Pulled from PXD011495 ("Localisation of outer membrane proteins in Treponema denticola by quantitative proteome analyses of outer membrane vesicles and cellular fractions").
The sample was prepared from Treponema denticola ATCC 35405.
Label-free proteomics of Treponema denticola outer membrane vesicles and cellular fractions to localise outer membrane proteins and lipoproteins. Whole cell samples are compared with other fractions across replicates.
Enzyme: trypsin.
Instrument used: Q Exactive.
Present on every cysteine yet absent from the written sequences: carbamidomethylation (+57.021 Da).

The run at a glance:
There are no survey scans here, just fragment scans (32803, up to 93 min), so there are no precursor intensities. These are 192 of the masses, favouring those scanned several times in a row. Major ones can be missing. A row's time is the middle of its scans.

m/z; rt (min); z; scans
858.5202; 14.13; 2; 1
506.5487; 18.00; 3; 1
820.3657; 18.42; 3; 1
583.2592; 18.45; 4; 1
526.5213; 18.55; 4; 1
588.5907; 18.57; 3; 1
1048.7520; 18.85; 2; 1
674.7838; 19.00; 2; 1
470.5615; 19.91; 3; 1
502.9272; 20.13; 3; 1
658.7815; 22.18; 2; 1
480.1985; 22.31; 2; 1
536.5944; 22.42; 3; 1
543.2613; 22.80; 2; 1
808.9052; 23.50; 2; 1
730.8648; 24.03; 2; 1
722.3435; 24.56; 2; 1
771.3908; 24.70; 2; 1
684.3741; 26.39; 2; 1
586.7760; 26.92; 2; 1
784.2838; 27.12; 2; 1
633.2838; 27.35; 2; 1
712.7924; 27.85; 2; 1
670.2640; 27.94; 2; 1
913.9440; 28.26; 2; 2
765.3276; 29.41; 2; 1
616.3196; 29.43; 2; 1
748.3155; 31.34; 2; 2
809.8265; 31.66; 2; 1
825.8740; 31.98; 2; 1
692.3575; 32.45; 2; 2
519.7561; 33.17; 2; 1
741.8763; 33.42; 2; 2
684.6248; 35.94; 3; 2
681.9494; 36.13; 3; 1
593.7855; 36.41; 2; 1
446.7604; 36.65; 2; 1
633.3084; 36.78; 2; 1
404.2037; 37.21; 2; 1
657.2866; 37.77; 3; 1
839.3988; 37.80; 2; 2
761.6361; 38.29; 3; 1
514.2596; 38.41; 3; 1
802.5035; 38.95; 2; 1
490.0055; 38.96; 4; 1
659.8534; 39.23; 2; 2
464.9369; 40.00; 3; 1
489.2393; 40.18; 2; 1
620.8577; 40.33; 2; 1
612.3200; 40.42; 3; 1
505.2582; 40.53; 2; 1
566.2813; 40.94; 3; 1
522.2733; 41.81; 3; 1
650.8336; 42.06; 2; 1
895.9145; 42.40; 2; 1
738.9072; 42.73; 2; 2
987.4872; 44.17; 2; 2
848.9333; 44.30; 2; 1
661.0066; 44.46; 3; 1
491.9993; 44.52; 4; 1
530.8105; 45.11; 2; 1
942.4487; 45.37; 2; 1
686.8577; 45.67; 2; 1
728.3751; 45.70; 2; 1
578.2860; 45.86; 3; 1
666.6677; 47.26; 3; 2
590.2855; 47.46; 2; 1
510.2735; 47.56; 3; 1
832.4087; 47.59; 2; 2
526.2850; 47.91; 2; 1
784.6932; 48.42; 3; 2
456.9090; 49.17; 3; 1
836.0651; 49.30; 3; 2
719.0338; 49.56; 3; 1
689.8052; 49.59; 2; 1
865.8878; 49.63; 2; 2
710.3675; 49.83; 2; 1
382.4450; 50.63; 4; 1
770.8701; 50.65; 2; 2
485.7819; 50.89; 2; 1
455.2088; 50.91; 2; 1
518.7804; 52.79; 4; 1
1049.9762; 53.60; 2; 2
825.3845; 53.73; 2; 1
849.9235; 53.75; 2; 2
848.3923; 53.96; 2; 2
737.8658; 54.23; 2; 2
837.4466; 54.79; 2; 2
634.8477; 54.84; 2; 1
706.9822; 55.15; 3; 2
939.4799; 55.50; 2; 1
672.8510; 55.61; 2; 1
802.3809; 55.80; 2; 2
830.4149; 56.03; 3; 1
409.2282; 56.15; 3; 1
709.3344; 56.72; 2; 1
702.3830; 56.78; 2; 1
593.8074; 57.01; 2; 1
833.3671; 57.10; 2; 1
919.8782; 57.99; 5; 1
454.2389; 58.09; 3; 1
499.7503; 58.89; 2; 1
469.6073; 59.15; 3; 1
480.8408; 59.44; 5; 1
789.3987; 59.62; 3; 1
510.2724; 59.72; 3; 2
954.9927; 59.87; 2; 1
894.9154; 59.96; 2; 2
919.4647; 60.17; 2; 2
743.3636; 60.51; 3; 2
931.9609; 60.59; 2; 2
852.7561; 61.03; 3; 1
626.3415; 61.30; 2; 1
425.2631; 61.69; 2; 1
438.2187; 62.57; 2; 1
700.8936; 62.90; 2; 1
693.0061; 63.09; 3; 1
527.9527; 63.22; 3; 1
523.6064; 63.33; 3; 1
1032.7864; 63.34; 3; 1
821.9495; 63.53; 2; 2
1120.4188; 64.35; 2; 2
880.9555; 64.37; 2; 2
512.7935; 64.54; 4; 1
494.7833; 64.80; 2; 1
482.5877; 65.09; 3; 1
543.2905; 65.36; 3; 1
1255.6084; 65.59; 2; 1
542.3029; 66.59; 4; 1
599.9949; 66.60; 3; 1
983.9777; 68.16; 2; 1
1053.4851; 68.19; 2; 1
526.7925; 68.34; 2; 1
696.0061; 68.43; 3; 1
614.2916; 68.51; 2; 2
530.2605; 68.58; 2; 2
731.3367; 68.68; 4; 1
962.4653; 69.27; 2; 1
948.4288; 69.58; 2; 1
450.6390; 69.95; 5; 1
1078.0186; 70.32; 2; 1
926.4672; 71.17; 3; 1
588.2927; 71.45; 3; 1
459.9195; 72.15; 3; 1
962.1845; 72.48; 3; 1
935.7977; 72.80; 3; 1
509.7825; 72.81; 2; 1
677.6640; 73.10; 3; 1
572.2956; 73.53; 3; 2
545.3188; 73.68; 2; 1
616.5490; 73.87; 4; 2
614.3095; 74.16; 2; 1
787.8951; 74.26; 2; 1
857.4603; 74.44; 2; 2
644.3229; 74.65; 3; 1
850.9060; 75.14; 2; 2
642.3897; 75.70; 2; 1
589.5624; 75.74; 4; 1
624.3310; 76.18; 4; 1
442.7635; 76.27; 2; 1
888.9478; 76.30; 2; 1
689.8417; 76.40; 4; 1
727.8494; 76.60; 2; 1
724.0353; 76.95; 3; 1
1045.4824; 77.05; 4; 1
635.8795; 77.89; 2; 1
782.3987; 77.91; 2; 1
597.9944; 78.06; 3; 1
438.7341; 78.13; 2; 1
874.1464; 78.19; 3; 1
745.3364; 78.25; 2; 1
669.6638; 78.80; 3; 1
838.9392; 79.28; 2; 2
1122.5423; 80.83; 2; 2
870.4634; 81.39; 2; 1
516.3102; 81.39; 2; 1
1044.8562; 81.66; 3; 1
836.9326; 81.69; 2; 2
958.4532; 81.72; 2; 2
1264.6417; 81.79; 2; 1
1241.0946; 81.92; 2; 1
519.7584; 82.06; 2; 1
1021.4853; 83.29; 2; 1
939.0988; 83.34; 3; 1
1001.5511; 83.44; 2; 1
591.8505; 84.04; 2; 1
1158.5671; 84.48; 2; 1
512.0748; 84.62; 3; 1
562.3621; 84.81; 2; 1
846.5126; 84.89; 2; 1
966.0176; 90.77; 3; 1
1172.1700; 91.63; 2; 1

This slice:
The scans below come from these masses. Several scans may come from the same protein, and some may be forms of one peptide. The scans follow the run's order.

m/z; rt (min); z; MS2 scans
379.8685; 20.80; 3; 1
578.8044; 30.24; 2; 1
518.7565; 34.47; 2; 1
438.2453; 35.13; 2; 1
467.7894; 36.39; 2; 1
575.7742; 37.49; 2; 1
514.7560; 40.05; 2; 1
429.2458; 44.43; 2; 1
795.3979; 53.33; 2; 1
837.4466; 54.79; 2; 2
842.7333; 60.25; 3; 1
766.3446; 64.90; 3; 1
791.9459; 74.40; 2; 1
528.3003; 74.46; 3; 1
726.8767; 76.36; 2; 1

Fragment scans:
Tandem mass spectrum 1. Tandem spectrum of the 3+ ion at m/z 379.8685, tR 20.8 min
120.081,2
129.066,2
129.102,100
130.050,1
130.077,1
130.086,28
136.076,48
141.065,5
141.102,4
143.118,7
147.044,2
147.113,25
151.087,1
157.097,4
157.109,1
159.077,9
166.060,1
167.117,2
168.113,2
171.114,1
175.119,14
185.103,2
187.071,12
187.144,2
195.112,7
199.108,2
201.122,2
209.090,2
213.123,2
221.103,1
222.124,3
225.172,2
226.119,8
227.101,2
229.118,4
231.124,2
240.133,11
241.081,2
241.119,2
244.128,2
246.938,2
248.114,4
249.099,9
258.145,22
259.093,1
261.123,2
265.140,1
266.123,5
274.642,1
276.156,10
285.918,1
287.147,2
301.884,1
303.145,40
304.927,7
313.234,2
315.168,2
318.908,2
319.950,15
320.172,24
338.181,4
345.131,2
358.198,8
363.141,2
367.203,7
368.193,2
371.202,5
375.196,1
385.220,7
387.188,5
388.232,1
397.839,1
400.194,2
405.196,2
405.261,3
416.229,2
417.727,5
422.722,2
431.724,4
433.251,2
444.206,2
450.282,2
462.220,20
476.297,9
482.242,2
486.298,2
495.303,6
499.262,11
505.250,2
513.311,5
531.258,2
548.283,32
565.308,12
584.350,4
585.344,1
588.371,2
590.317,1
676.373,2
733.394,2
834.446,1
Possible identities:
- YRIDKGEEK, 99%
Identified fragments: 129.102 [y1-H2O] | 130.086 [y1-NH3] | 136.076 [imm(Y)] | 147.113 [y1] | 159.077 [GE-CO internal] | 187.071 [GE internal] | 201.122 [ID-CO internal] | 229.118 [ID internal] | 241.081 [EE-H2O internal] | 244.128 [DK internal] | 258.145 [y2-H2O] | 259.093 [EE internal] | 274.642 [b4++] | 276.156 [y2] | 287.147 [y5-NH3++] | 303.145 [b2-NH3] | 315.168 [KGE internal] | 320.172 [b2] | 358.198 [b6-H2O++] | 367.203 [b6++] | 385.220 [RID internal] | 387.188 [y3-H2O] | 405.196 [y3] | 405.261 [a3] | 416.229 [b3-NH3] | 422.722 [b7-H2O++] | 431.724 [b7++] | 433.251 [b3] | 444.206 [y4-H2O] | 462.220 [y4] | 513.311 [RIDK internal] | 531.258 [b4-NH3] | 548.283 [b4] | 590.317 [y5] | 676.373 [b5] | 733.394 [b6]

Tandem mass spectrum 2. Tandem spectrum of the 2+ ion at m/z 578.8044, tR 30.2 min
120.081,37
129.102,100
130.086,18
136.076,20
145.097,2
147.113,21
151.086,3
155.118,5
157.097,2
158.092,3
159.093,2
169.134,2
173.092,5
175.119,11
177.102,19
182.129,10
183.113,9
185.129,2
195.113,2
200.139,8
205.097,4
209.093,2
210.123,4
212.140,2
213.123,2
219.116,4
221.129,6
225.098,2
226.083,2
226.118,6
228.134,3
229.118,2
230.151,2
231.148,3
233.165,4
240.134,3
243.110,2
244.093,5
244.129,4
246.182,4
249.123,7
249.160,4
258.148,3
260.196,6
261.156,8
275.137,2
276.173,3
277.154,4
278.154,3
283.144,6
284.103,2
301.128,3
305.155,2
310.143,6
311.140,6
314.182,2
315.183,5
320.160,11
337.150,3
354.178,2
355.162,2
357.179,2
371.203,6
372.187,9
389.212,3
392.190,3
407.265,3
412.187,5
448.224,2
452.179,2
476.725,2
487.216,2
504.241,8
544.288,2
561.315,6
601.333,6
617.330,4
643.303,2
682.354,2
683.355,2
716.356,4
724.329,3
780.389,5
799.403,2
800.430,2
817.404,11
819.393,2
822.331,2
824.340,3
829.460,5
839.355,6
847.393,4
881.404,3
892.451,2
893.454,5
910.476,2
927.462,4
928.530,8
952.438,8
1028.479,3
Possible identities:
- KTFYIDQNK, 99%
Identified fragments: 120.081 [imm(F)] | 129.102 [y1-H2O] | 130.086 [y1-NH3] | 136.076 [imm(Y)] | 147.113 [y1] | 212.140 [b2-H2O] | 213.123 [b2-NH3] | 230.151 [b2] | 244.129 [y2-NH3] | 261.156 [y2] | 357.179 [IDQ internal] | 371.203 [y3-H2O] | 372.187 [y3-NH3] | 389.212 [y3] | 412.187 [TFY internal] | 487.216 [y4-NH3] | 504.241 [y4] | 617.330 [y5] | 780.389 [y6] | 927.462 [y7]

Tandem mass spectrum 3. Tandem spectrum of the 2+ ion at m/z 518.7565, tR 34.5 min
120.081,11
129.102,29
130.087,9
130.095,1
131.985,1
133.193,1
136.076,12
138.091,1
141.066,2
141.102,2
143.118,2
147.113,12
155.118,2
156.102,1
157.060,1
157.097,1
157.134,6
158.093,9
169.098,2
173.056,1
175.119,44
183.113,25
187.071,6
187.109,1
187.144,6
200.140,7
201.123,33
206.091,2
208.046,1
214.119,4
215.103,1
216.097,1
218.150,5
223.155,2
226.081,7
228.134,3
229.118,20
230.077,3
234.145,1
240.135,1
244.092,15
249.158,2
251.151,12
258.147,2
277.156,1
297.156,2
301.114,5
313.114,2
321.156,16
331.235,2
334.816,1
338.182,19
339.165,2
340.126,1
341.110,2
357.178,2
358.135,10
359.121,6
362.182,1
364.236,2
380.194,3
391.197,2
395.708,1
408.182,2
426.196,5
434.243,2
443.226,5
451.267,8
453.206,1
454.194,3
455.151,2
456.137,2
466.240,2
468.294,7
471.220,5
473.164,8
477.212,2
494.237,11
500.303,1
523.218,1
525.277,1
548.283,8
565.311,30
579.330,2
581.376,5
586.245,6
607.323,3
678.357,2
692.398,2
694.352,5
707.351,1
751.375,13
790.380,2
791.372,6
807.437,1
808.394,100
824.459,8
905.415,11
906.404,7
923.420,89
Possible identities:
- IDGGENIYR, 99%
Identified fragments: 136.076 [imm(Y)] | 158.093 [y1-NH3] | 173.056 [DG internal] | 175.119 [y1] | 187.071 [GE internal] | 200.140 [NI-CO internal] | 201.123 [a2] | 216.097 [EN-CO internal] | 226.081 [EN-H2O internal] | 228.134 [NI internal] | 229.118 [b2] | 230.077 [DGG internal] | 244.092 [EN internal] | 249.158 [IY-CO internal] | 258.147 [a3] | 277.156 [IY internal] | 301.114 [GEN internal] | 321.156 [y2-NH3] | 338.182 [y2] | 339.165 [y5-NH3++] | 357.178 [ENI internal] | 358.135 [GGEN internal] | 359.121 [DGGE internal] | 391.197 [NIY internal] | 434.243 [y3-NH3] | 451.267 [y3] | 453.206 [y8-H2O++] | 454.194 [b5-H2O] | 548.283 [y4-NH3] | 565.311 [y4] | 586.245 [b6] | 694.352 [y5] | 751.375 [y6] | 790.380 [y7-H2O] | 791.372 [y7-NH3] | 808.394 [y7] | 905.415 [y8-H2O] | 906.404 [y8-NH3] | 923.420 [y8]

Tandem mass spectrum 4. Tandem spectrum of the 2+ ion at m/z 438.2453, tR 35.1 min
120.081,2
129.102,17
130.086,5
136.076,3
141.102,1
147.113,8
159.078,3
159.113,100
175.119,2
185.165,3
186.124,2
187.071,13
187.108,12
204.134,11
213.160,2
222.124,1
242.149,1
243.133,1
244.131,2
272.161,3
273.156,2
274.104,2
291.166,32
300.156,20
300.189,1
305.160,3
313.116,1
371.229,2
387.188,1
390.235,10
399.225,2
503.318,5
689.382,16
Possible identities:
- SVGELVSGK, 99%
Identified fragments: 129.102 [y1-H2O] | 130.086 [y1-NH3] | 147.113 [y1] | 159.078 [GE-CO internal] | 159.113 [a2] | 185.165 [LV-CO internal] | 186.124 [y2-H2O] | 187.071 [GE internal] | 187.108 [b2] | 204.134 [y2] | 213.160 [LV internal] | 243.133 [EL internal] | 244.131 [b3] | 273.156 [y3-H2O] | 291.166 [y3] | 300.156 [GEL internal] | 300.189 [LVS internal] | 390.235 [y4] | 399.225 [VGEL internal] | 503.318 [y5] | 689.382 [y7]

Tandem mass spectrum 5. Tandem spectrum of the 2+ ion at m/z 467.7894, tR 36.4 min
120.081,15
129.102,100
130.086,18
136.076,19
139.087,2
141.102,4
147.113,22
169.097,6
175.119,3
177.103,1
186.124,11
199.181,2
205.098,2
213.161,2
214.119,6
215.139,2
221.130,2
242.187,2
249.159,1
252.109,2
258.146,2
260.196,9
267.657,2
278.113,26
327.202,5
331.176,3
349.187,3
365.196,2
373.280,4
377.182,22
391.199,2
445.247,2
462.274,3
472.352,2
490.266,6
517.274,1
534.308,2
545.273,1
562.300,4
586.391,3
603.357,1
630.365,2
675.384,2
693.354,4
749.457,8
Possible identities:
- GKYNVLIK, 99%
Identified fragments: 129.102 [y1-H2O] | 130.086 [y1-NH3] | 136.076 [imm(Y)] | 147.113 [y1] | 169.097 [b2-NH3] | 186.124 [b2] | 242.187 [y2-H2O] | 260.196 [y2] | 327.202 [NVL internal] | 331.176 [b3-H2O] | 349.187 [b3] | 373.280 [y3] | 377.182 [YNV internal] | 472.352 [y4] | 490.266 [YNVL internal] | 545.273 [b5-NH3] | 562.300 [b5] | 586.391 [y5] | 675.384 [b6] | 749.457 [y6]

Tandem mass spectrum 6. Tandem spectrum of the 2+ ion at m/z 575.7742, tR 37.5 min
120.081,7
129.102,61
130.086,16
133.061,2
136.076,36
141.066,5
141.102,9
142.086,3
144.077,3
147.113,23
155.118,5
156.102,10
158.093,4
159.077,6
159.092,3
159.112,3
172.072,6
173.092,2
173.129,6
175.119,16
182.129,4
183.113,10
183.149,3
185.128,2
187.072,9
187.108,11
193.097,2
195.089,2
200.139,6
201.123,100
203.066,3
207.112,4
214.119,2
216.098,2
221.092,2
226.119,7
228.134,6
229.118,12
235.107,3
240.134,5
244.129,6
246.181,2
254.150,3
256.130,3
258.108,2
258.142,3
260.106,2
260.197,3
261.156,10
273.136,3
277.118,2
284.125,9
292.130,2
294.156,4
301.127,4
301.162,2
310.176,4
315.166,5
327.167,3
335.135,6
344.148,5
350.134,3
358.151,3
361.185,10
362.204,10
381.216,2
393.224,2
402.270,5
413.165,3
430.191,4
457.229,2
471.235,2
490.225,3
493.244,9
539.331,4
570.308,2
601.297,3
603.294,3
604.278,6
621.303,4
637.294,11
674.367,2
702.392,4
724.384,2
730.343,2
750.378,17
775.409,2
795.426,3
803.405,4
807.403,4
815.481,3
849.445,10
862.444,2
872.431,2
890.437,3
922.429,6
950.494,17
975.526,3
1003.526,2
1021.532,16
Possible identities:
- DIDSVQMTNK, 99%
Identified fragments: 129.102 [y1-H2O] | 130.086 [y1-NH3] | 147.113 [y1] | 201.123 [a2] | 229.118 [b2] | 244.129 [y2-NH3] | 261.156 [y2] | 315.166 [SVQ internal] | 344.148 [b3] | 362.204 [y3] | 413.165 [b4-H2O] | 430.191 [DSVQ internal] | 493.244 [y4] | 603.294 [y5-H2O] | 604.278 [y5-NH3] | 621.303 [y5] | 807.403 [y7] | 922.429 [y8]
Likely co-fragmented peptide: KATVLFEGER (2+), giving 175.119 [y1] | 200.139 [b2] | 361.185 [y3] | 490.225 [y4] | 637.294 [y5] | 750.378 [y6] | 849.445 [y7] | 950.494 [y8] | 1021.532 [y9]

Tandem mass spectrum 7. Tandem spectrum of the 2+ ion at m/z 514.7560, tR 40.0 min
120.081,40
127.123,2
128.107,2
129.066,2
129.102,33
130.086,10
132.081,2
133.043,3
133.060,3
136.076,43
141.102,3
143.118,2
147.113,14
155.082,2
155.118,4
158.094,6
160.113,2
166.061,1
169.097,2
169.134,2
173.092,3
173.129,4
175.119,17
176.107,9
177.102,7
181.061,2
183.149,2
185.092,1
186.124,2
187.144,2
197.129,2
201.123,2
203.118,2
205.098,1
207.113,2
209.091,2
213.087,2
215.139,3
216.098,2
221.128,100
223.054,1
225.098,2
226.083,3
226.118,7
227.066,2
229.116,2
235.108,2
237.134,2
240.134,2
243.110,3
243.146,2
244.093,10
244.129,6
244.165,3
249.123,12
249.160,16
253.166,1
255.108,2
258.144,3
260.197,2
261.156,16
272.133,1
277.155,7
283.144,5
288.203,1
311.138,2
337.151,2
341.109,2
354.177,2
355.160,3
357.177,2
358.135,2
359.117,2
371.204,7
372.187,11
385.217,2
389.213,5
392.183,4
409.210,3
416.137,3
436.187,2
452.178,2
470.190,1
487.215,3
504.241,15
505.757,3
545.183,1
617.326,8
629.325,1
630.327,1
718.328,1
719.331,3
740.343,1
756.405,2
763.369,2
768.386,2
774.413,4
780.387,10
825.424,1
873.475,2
Compared with scan 2, the neutral mass is about 128.10 Da lighter. The peaks in common include that scan's y1, y2, y3, y4, y5 and y6.
Possible identities:
- TFYIDQNK, 99%
Identified fragments: 120.081 [imm(F)] | 129.102 [y1-H2O] | 130.086 [y1-NH3] | 136.076 [imm(Y)] | 147.113 [y1] | 216.098 [DQ-CO internal] | 221.128 [a2] | 243.110 [QN internal] | 243.146 [y2-H2O] | 244.093 [DQ internal] | 244.129 [y2-NH3] | 249.123 [b2] | 249.160 [YI-CO internal] | 261.156 [y2] | 277.155 [YI internal] | 283.144 [FY-CO internal] | 311.138 [FY internal] | 357.177 [IDQ internal] | 358.135 [DQN internal] | 371.204 [y3-H2O] | 372.187 [y3-NH3] | 389.213 [y3] | 392.183 [YID internal] | 487.215 [y4-NH3] | 504.241 [y4] | 617.326 [y5] | 763.369 [y6-NH3] | 780.387 [y6]

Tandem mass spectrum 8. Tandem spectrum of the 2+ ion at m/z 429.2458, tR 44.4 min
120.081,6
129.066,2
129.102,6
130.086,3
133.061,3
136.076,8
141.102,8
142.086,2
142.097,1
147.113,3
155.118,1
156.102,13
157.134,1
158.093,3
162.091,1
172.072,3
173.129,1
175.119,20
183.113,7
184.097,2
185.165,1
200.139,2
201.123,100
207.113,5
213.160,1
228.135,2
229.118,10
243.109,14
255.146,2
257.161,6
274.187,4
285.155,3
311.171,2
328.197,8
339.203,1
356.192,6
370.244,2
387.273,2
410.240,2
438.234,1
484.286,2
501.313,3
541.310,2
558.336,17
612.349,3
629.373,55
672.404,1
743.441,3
Possible identities:
- DIAGNIVR, 99%
Identified fragments: 129.066 [AG internal] | 158.093 [y1-NH3] | 172.072 [GN internal] | 175.119 [y1] | 185.165 [IV-CO internal] | 200.139 [NI-CO internal] | 201.123 [a2] | 213.160 [IV internal] | 228.135 [NI internal] | 229.118 [b2] | 243.109 [AGN internal] | 257.161 [y2-NH3] | 274.187 [y2] | 285.155 [GNI internal] | 356.192 [IAGN internal] | 370.244 [y3-NH3] | 387.273 [y3] | 484.286 [y4-NH3] | 501.313 [y4] | 541.310 [y5-NH3] | 558.336 [y5] | 612.349 [y6-NH3] | 629.373 [y6]

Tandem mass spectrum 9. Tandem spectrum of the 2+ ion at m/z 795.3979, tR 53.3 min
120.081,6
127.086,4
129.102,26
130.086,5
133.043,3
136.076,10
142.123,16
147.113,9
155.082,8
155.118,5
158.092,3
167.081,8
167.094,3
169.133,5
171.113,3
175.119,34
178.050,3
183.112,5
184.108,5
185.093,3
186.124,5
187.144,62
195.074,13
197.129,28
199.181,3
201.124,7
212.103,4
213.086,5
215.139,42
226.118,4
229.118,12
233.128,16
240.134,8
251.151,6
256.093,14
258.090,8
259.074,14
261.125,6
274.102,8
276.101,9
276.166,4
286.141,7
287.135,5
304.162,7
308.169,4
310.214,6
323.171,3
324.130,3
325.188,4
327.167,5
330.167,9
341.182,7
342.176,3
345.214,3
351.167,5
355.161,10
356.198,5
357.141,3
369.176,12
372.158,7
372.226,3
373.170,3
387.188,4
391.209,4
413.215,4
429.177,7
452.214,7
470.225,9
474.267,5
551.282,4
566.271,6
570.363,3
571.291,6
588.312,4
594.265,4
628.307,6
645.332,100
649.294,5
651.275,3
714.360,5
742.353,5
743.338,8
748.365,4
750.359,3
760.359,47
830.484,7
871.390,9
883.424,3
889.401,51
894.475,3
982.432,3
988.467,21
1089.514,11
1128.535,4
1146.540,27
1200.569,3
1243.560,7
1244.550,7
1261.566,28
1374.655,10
Possible identities:
- ITIDGTVEDGNGIER as its M+1 isotope, 99%
Identified fragments: 158.092 [y1-NH3] | 171.113 [GI internal] | 175.119 [y1] | 183.112 [TV-H2O internal] | 187.144 [a2] | 197.129 [b2-H2O] | 201.124 [TV internal] | 215.139 [b2] | 229.118 [ID internal] | 256.093 [DGT-H2O internal] | 274.102 [DGT internal] | 286.141 [IDG internal] | 287.135 [y2-NH3] | 304.162 [y2] | 310.214 [b3-H2O] | 330.167 [TID internal] | 342.176 [GNGI internal] | 373.170 [DGTV internal] | 387.188 [TIDG internal] | 474.267 [y4] | 588.312 [y5] | 628.307 [y6-NH3] | 645.332 [y6] | 742.353 [y7-H2O] | 743.338 [y7-NH3] | 760.359 [y7] | 871.390 [y8-H2O] | 889.401 [y8] | 988.467 [y9] | 1089.514 [y10] | 1128.535 [y11-H2O] | 1146.540 [y11] | 1243.560 [y12-H2O] | 1244.550 [y12-NH3] | 1261.566 [y12] | 1374.655 [y13]

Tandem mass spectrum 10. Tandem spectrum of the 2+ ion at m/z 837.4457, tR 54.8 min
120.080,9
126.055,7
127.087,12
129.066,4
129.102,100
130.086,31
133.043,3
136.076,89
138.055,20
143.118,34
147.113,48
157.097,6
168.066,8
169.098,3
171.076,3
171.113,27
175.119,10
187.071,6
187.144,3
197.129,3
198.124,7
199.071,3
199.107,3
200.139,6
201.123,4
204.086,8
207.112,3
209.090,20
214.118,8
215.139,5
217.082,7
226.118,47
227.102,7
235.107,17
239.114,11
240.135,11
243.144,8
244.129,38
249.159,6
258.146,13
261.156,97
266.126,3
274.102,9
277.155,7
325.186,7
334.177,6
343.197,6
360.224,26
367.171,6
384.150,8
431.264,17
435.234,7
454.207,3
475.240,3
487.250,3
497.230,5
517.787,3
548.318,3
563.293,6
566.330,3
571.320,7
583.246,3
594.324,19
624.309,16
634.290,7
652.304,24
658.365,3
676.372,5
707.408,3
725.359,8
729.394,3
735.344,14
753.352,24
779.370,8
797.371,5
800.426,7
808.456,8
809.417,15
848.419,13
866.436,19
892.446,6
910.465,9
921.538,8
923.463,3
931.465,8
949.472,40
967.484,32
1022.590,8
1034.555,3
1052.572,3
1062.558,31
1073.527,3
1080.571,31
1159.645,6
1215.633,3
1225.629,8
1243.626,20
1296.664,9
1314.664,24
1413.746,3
Possible identities:
- GLSEGAHTLTIYAVNK, 99%
Identified fragments: 129.066 [GA internal] | 129.102 [y1-H2O] | 130.086 [y1-NH3] | 136.076 [imm(Y)] | 143.118 [a2] | 147.113 [y1] | 171.113 [b2] | 187.071 [EG internal] | 187.144 [TL-CO internal] | 197.129 [TL-H2O internal] | 199.071 [SE-H2O internal] | 201.123 [LS internal] | 207.112 [YA-CO internal] | 214.118 [VN internal] | 215.139 [TL internal] | 217.082 [SE internal] | 235.107 [YA internal] | 239.114 [HT internal] | 240.135 [b3-H2O] | 243.144 [y2-H2O] | 244.129 [y2-NH3] | 249.159 [IY-CO internal] | 258.146 [b3] | 261.156 [y2] | 266.126 [GAH internal] | 274.102 [SEG internal] | 277.155 [IY internal] | 334.177 [YAV internal] | 343.197 [y3-NH3] | 360.224 [y3] | 367.171 [GAHT internal] | 431.264 [y4] | 475.240 [b10-H2O++] | 497.230 [b6-H2O] | 571.320 [y10-H2O++] | 594.324 [y5] | 624.309 [a7] | 634.290 [b7-H2O] | 652.304 [b7] | 707.408 [y6] | 725.359 [a8] | 735.344 [b8-H2O] | 753.352 [b8] | 800.426 [y15-NH3++] | 808.456 [y7] | 848.419 [b9-H2O] | 866.436 [b9] | 921.538 [y8] | 949.472 [b10-H2O] | 967.484 [b10] | 1022.590 [y9] | 1052.572 [a11] | 1062.558 [b11-H2O] | 1080.571 [b11] | 1159.645 [y10] | 1215.633 [a12] | 1225.629 [b12-H2O] | 1243.626 [b12] | 1296.664 [b13-H2O] | 1314.664 [b13] | 1413.746 [b14]

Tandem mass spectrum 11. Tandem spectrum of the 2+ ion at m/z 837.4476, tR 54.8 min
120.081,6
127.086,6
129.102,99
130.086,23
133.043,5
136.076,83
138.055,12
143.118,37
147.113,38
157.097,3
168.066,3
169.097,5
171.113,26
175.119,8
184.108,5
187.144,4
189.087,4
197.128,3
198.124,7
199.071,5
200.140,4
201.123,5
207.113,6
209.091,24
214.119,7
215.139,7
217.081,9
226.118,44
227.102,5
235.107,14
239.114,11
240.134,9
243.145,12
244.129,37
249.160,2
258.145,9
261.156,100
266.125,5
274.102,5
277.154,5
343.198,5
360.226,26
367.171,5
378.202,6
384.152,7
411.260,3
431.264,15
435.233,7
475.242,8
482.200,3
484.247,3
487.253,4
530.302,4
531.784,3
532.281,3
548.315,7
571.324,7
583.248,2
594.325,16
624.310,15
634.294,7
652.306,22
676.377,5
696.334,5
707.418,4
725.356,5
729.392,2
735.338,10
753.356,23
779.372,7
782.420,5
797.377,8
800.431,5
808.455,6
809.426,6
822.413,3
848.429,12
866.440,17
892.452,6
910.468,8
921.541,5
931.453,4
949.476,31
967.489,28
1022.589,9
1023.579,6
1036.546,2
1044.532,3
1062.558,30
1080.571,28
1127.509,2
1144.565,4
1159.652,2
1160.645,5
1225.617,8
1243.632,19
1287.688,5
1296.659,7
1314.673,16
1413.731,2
Same precursor as scan 10 and at about the same time. Shared peaks include that scan's y3, y4, y5, y6, y7, y8, y9 and y10.
Possible identities:
- GLSEGAHTLTIYAVNK, 99%
Identified fragments: 129.102 [y1-H2O] | 130.086 [y1-NH3] | 136.076 [imm(Y)] | 143.118 [a2] | 147.113 [y1] | 171.113 [b2] | 187.144 [TL-CO internal] | 189.087 [SE-CO internal] | 197.128 [TL-H2O internal] | 199.071 [SE-H2O internal] | 201.123 [LS internal] | 207.113 [YA-CO internal] | 214.119 [VN internal] | 215.139 [TL internal] | 217.081 [SE internal] | 235.107 [YA internal] | 239.114 [HT internal] | 240.134 [b3-H2O] | 243.145 [y2-H2O] | 244.129 [y2-NH3] | 249.160 [IY-CO internal] | 258.145 [b3] | 261.156 [y2] | 266.125 [GAH internal] | 274.102 [SEG internal] | 277.154 [IY internal] | 343.198 [y3-NH3] | 360.226 [y3] | 367.171 [GAHT internal] | 378.202 [TIY internal] | 431.264 [y4] | 475.242 [b10-H2O++] | 484.247 [b10++] | 531.784 [b11-H2O++] | 532.281 [b11-H2O++ isotope] | 571.324 [y10-H2O++] | 594.325 [y5] | 624.310 [a7] | 634.294 [b7-H2O] | 652.306 [b7] | 707.418 [y6] | 725.356 [a8] | 735.338 [b8-H2O] | 753.356 [b8] | 800.431 [y15-NH3++] | 808.455 [y7] | 848.429 [b9-H2O] | 866.440 [b9] | 921.541 [y8] | 949.476 [b10-H2O] | 967.489 [b10] | 1022.589 [y9] | 1062.558 [b11-H2O] | 1080.571 [b11] | 1159.652 [y10] | 1225.617 [b12-H2O] | 1243.632 [b12] | 1296.659 [b13-H2O] | 1314.673 [b13] | 1413.731 [b14]

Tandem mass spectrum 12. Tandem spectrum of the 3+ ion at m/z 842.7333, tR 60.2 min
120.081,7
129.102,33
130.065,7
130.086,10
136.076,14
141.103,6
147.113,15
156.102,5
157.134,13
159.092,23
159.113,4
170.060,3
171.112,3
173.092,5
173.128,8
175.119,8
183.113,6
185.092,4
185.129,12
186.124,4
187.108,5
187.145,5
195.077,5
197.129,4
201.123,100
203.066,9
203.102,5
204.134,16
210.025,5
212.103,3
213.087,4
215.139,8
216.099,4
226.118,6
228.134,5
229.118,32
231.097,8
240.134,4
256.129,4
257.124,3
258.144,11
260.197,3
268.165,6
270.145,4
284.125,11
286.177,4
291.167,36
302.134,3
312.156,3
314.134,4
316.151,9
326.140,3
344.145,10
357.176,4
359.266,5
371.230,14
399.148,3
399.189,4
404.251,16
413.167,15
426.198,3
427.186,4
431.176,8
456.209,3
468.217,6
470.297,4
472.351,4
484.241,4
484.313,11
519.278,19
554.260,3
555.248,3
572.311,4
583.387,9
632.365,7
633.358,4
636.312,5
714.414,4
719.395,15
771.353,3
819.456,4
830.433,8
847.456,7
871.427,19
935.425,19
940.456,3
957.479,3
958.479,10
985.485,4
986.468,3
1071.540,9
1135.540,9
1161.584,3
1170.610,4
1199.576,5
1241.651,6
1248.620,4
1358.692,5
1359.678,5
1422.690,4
Possible identities:
- DIDSVQM[Oxidation]TNKESWQQSIDISGK as its M+1 isotope, 98%
Identified fragments: 129.102 [y1-H2O] | 130.086 [y1-NH3] | 147.113 [y1] | 159.092 [imm(W)] | 186.124 [y2-H2O] | 187.108 [y2-NH3] | 201.123 [a2] | 203.066 [DS internal] | 204.134 [y2] | 216.099 [TN internal] | 228.134 [VQ internal] | 229.118 [b2] | 240.134 [KE-H2O internal] | 257.124 [QQ internal] | 258.144 [KE internal] | 284.125 [DSV-H2O internal] | 291.167 [y3] | 302.134 [DSV internal] | 316.151 [a3] | 344.145 [b3] | 404.251 [y4] | 413.167 [b4-H2O] | 431.176 [b4] | 519.278 [y5] | 632.365 [y6] | 719.395 [y7] | 830.433 [y8-NH3] | 847.456 [y8] | 958.479 [y9-NH3] | 1161.584 [y10] | 1248.620 [y11]

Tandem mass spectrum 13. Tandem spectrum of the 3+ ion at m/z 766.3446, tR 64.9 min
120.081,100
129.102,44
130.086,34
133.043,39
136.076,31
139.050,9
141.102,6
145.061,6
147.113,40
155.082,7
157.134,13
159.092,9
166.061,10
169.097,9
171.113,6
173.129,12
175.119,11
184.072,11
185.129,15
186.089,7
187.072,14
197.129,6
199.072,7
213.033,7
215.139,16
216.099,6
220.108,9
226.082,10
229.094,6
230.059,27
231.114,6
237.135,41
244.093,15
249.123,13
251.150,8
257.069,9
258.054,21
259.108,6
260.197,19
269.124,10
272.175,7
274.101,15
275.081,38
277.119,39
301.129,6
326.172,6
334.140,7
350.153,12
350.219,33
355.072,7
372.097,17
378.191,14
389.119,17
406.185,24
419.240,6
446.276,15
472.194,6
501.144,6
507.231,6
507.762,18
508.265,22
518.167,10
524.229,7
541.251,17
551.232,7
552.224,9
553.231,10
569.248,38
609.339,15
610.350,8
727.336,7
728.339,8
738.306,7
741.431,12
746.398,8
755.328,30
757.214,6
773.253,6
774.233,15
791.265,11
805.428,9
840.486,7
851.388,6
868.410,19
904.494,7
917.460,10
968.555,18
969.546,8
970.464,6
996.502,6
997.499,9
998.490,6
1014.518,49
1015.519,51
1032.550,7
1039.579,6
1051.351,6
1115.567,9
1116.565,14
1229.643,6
Possible identities:
- CNNESGEFELTPGNHYWIK as its M+2 isotope, 99%
Identified fragments: 120.081 [imm(F)] | 129.102 [y1-H2O] | 130.086 [y1-NH3] | 133.043 [a1] | 136.076 [imm(Y)] | 147.113 [y1] | 159.092 [imm(W)] | 257.069 [b2-H2O] | 258.054 [b2-NH3] | 260.197 [y2] | 269.124 [PGN internal] | 275.081 [b2] | 334.140 [GEF internal] | 372.097 [b3-NH3] | 406.185 [PGNH internal] | 446.276 [y3] | 472.194 [GNHY internal] | 501.144 [b4-NH3] | 507.762 [y8++] | 508.265 [y8++ isotope] | 518.167 [b4] | 569.248 [PGNHY internal] | 609.339 [y4] | 746.398 [y5] | 755.328 [PGNHYW internal] | 773.253 [b7-H2O] | 774.233 [b7-NH3] | 791.265 [b7] | 917.460 [y7] | 997.499 [y8-NH3] | 1014.518 [y8] | 1015.519 [y8 isotope] | 1115.567 [y9] | 1116.565 [y9 isotope]

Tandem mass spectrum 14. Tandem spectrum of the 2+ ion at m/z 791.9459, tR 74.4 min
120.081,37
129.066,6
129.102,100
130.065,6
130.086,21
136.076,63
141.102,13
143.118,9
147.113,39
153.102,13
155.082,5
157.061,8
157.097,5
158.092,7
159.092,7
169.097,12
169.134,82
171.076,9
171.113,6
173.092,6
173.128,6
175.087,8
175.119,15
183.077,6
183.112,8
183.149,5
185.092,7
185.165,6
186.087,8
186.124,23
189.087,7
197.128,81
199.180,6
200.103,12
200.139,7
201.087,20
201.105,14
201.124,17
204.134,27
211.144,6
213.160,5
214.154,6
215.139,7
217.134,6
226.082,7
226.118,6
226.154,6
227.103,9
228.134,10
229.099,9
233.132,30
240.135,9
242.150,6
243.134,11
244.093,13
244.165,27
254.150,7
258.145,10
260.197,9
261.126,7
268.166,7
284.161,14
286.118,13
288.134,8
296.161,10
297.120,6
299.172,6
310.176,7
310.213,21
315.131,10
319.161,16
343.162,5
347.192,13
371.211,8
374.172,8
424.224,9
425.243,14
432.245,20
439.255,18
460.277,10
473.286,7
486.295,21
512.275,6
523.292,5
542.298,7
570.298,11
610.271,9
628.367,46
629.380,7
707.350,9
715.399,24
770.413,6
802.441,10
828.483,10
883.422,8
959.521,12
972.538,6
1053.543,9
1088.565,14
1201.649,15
Possible identities:
- GKPVIEMLSPVLDGK, 99%
Identified fragments: 129.102 [y1-H2O] | 130.086 [y1-NH3] | 147.113 [y1] | 169.097 [b2-NH3] | 186.124 [b2] | 204.134 [y2] | 319.161 [y3] | 432.245 [y4] | 628.367 [y6] | 715.399 [y7] | 828.483 [y8] | 959.521 [y9] | 1088.565 [y10] | 1201.649 [y11]

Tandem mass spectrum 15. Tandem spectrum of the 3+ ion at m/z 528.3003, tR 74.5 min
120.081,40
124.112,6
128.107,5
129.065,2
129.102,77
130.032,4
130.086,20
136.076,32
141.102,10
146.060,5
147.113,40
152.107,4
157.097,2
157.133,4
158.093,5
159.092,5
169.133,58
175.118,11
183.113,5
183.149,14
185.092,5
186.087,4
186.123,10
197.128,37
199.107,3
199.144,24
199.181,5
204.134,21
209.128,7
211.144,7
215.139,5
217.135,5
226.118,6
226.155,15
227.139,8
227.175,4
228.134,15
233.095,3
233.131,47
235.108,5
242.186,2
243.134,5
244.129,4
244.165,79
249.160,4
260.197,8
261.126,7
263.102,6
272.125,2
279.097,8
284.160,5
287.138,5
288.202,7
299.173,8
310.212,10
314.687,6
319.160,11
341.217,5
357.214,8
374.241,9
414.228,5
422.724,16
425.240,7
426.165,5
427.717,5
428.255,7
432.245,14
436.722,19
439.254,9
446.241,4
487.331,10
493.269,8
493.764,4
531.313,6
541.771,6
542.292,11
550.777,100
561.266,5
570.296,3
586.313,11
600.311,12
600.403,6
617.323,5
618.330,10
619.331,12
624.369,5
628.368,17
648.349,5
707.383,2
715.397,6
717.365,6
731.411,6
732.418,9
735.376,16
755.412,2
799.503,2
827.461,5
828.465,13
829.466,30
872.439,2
Same neutral mass as scan 14, at another charge and at about the same time. The peaks in common include scan 14's b2, y1, y2, y3, y4, y6 and y7.
Possible identities:
- GKPVIEMLSPVLDGK, 90%
Identified fragments: 129.102 [y1-H2O] | 130.086 [y1-NH3] | 147.113 [y1] | 183.113 [b4-NH3++] | 186.123 [b2] | 204.134 [y2] | 314.687 [y6++] | 319.160 [y3] | 432.245 [y4] | 531.313 [y5] | 624.369 [b6] | 628.368 [y6] | 715.397 [y7] | 755.412 [b7]
Likely co-fragmented peptide: RVYTQSHLDVIAGALINIK (4+), giving 260.197 [y2] | 374.241 [y3] | 600.403 [y5] | 648.349 [b5] | 735.376 [b6] | 799.503 [y8] | 872.439 [b7]

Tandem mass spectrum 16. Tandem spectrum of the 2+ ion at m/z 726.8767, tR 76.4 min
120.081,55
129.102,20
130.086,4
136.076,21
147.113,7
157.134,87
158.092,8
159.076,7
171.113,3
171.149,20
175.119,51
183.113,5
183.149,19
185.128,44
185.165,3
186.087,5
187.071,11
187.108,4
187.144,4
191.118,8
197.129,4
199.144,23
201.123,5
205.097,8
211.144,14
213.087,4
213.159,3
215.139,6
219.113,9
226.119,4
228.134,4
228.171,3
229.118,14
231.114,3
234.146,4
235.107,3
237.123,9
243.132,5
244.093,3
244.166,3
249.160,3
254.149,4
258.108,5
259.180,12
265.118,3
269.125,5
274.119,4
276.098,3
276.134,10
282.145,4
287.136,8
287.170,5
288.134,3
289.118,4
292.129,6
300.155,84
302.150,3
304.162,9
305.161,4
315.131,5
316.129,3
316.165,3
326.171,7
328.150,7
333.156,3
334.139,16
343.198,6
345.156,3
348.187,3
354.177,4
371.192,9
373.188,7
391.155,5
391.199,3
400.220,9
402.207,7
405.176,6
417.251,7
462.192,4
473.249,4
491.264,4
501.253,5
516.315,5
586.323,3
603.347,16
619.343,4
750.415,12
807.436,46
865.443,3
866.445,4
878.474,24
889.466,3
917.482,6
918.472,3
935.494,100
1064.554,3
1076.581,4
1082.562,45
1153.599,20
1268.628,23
Possible identities:
- AIDAFGAGFSVIER, 99%
Identified fragments: 120.081 [imm(F)] | 157.134 [a2] | 158.092 [y1-NH3] | 159.076 [DA-CO internal] | 175.119 [y1] | 185.128 [b2] | 185.165 [VI-CO internal] | 186.087 [GAG internal] | 187.071 [DA internal] | 187.108 [SV internal] | 191.118 [AF-CO internal] | 201.123 [ID-CO internal] | 205.097 [FG internal] | 213.159 [VI internal] | 215.139 [IE-CO internal] | 219.113 [AF internal] | 229.118 [ID internal] | 235.107 [FS internal] | 243.132 [IE internal] | 274.119 [GFS-H2O internal] | 276.134 [AFG internal] | 282.145 [b3-H2O] | 287.136 [y2-NH3] | 292.129 [GFS internal] | 300.155 [b3] | 304.162 [y2] | 333.156 [FGAG internal] | 334.139 [DAF internal] | 343.198 [a4] | 371.192 [b4] | 391.199 [GFSV internal] | 400.220 [y3-NH3] | 516.315 [y4] | 586.323 [y5-NH3] | 603.347 [y5] | 750.415 [y6] | 807.436 [y7] | 878.474 [y8] | 917.482 [y9-H2O] | 918.472 [y9-NH3] | 935.494 [y9] | 1064.554 [y10-H2O] | 1082.562 [y10] | 1153.599 [y11] | 1268.628 [y12]

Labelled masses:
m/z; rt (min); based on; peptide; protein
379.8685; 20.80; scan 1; YRIDKGEEK; BNR domain protein (Q73J67)
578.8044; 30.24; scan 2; KTFYIDQNK; BNR domain protein (Q73J67)
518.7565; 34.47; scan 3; IDGGENIYR; BNR domain protein (Q73J67)
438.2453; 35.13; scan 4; SVGELVSGK; BNR domain protein (Q73J67)
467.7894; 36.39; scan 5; GKYNVLIK; BNR domain protein (Q73J67)
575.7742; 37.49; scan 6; DIDSVQMTNK; BNR domain protein (Q73J67)
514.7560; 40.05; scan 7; TFYIDQNK; BNR domain protein (Q73J67)
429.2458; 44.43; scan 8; DIAGNIVR; BNR domain protein (Q73J67)
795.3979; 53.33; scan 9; ITIDGTVEDGNGIER as its M+1 isotope; BNR domain protein (Q73J67)
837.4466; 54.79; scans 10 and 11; GLSEGAHTLTIYAVNK; BNR domain protein (Q73J67)
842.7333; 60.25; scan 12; DIDSVQM[Oxidation]TNKESWQQSIDISGK as its M+1 isotope; BNR domain protein (Q73J67)
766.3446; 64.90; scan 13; CNNESGEFELTPGNHYWIK as its M+2 isotope; BNR domain protein (Q73J67)
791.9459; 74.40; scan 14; GKPVIEMLSPVLDGK; BNR domain protein (Q73J67)
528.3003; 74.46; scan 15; GKPVIEMLSPVLDGK; BNR domain protein (Q73J67)
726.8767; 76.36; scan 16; AIDAFGAGFSVIER; BNR domain protein (Q73J67)

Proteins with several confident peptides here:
- Scans 1, 2, 3, 4, 5, 6, 7, 8, 9, 10, 11, 12, 13, 14, 15 and 16: 14 peptides of BNR domain protein (TDE_2709, Q73J67). These scans cover residues 25-46, 49-56, 117-125, 182-205, 309-327, 347-354, 357-380 and 402-440 of its 1554 residues.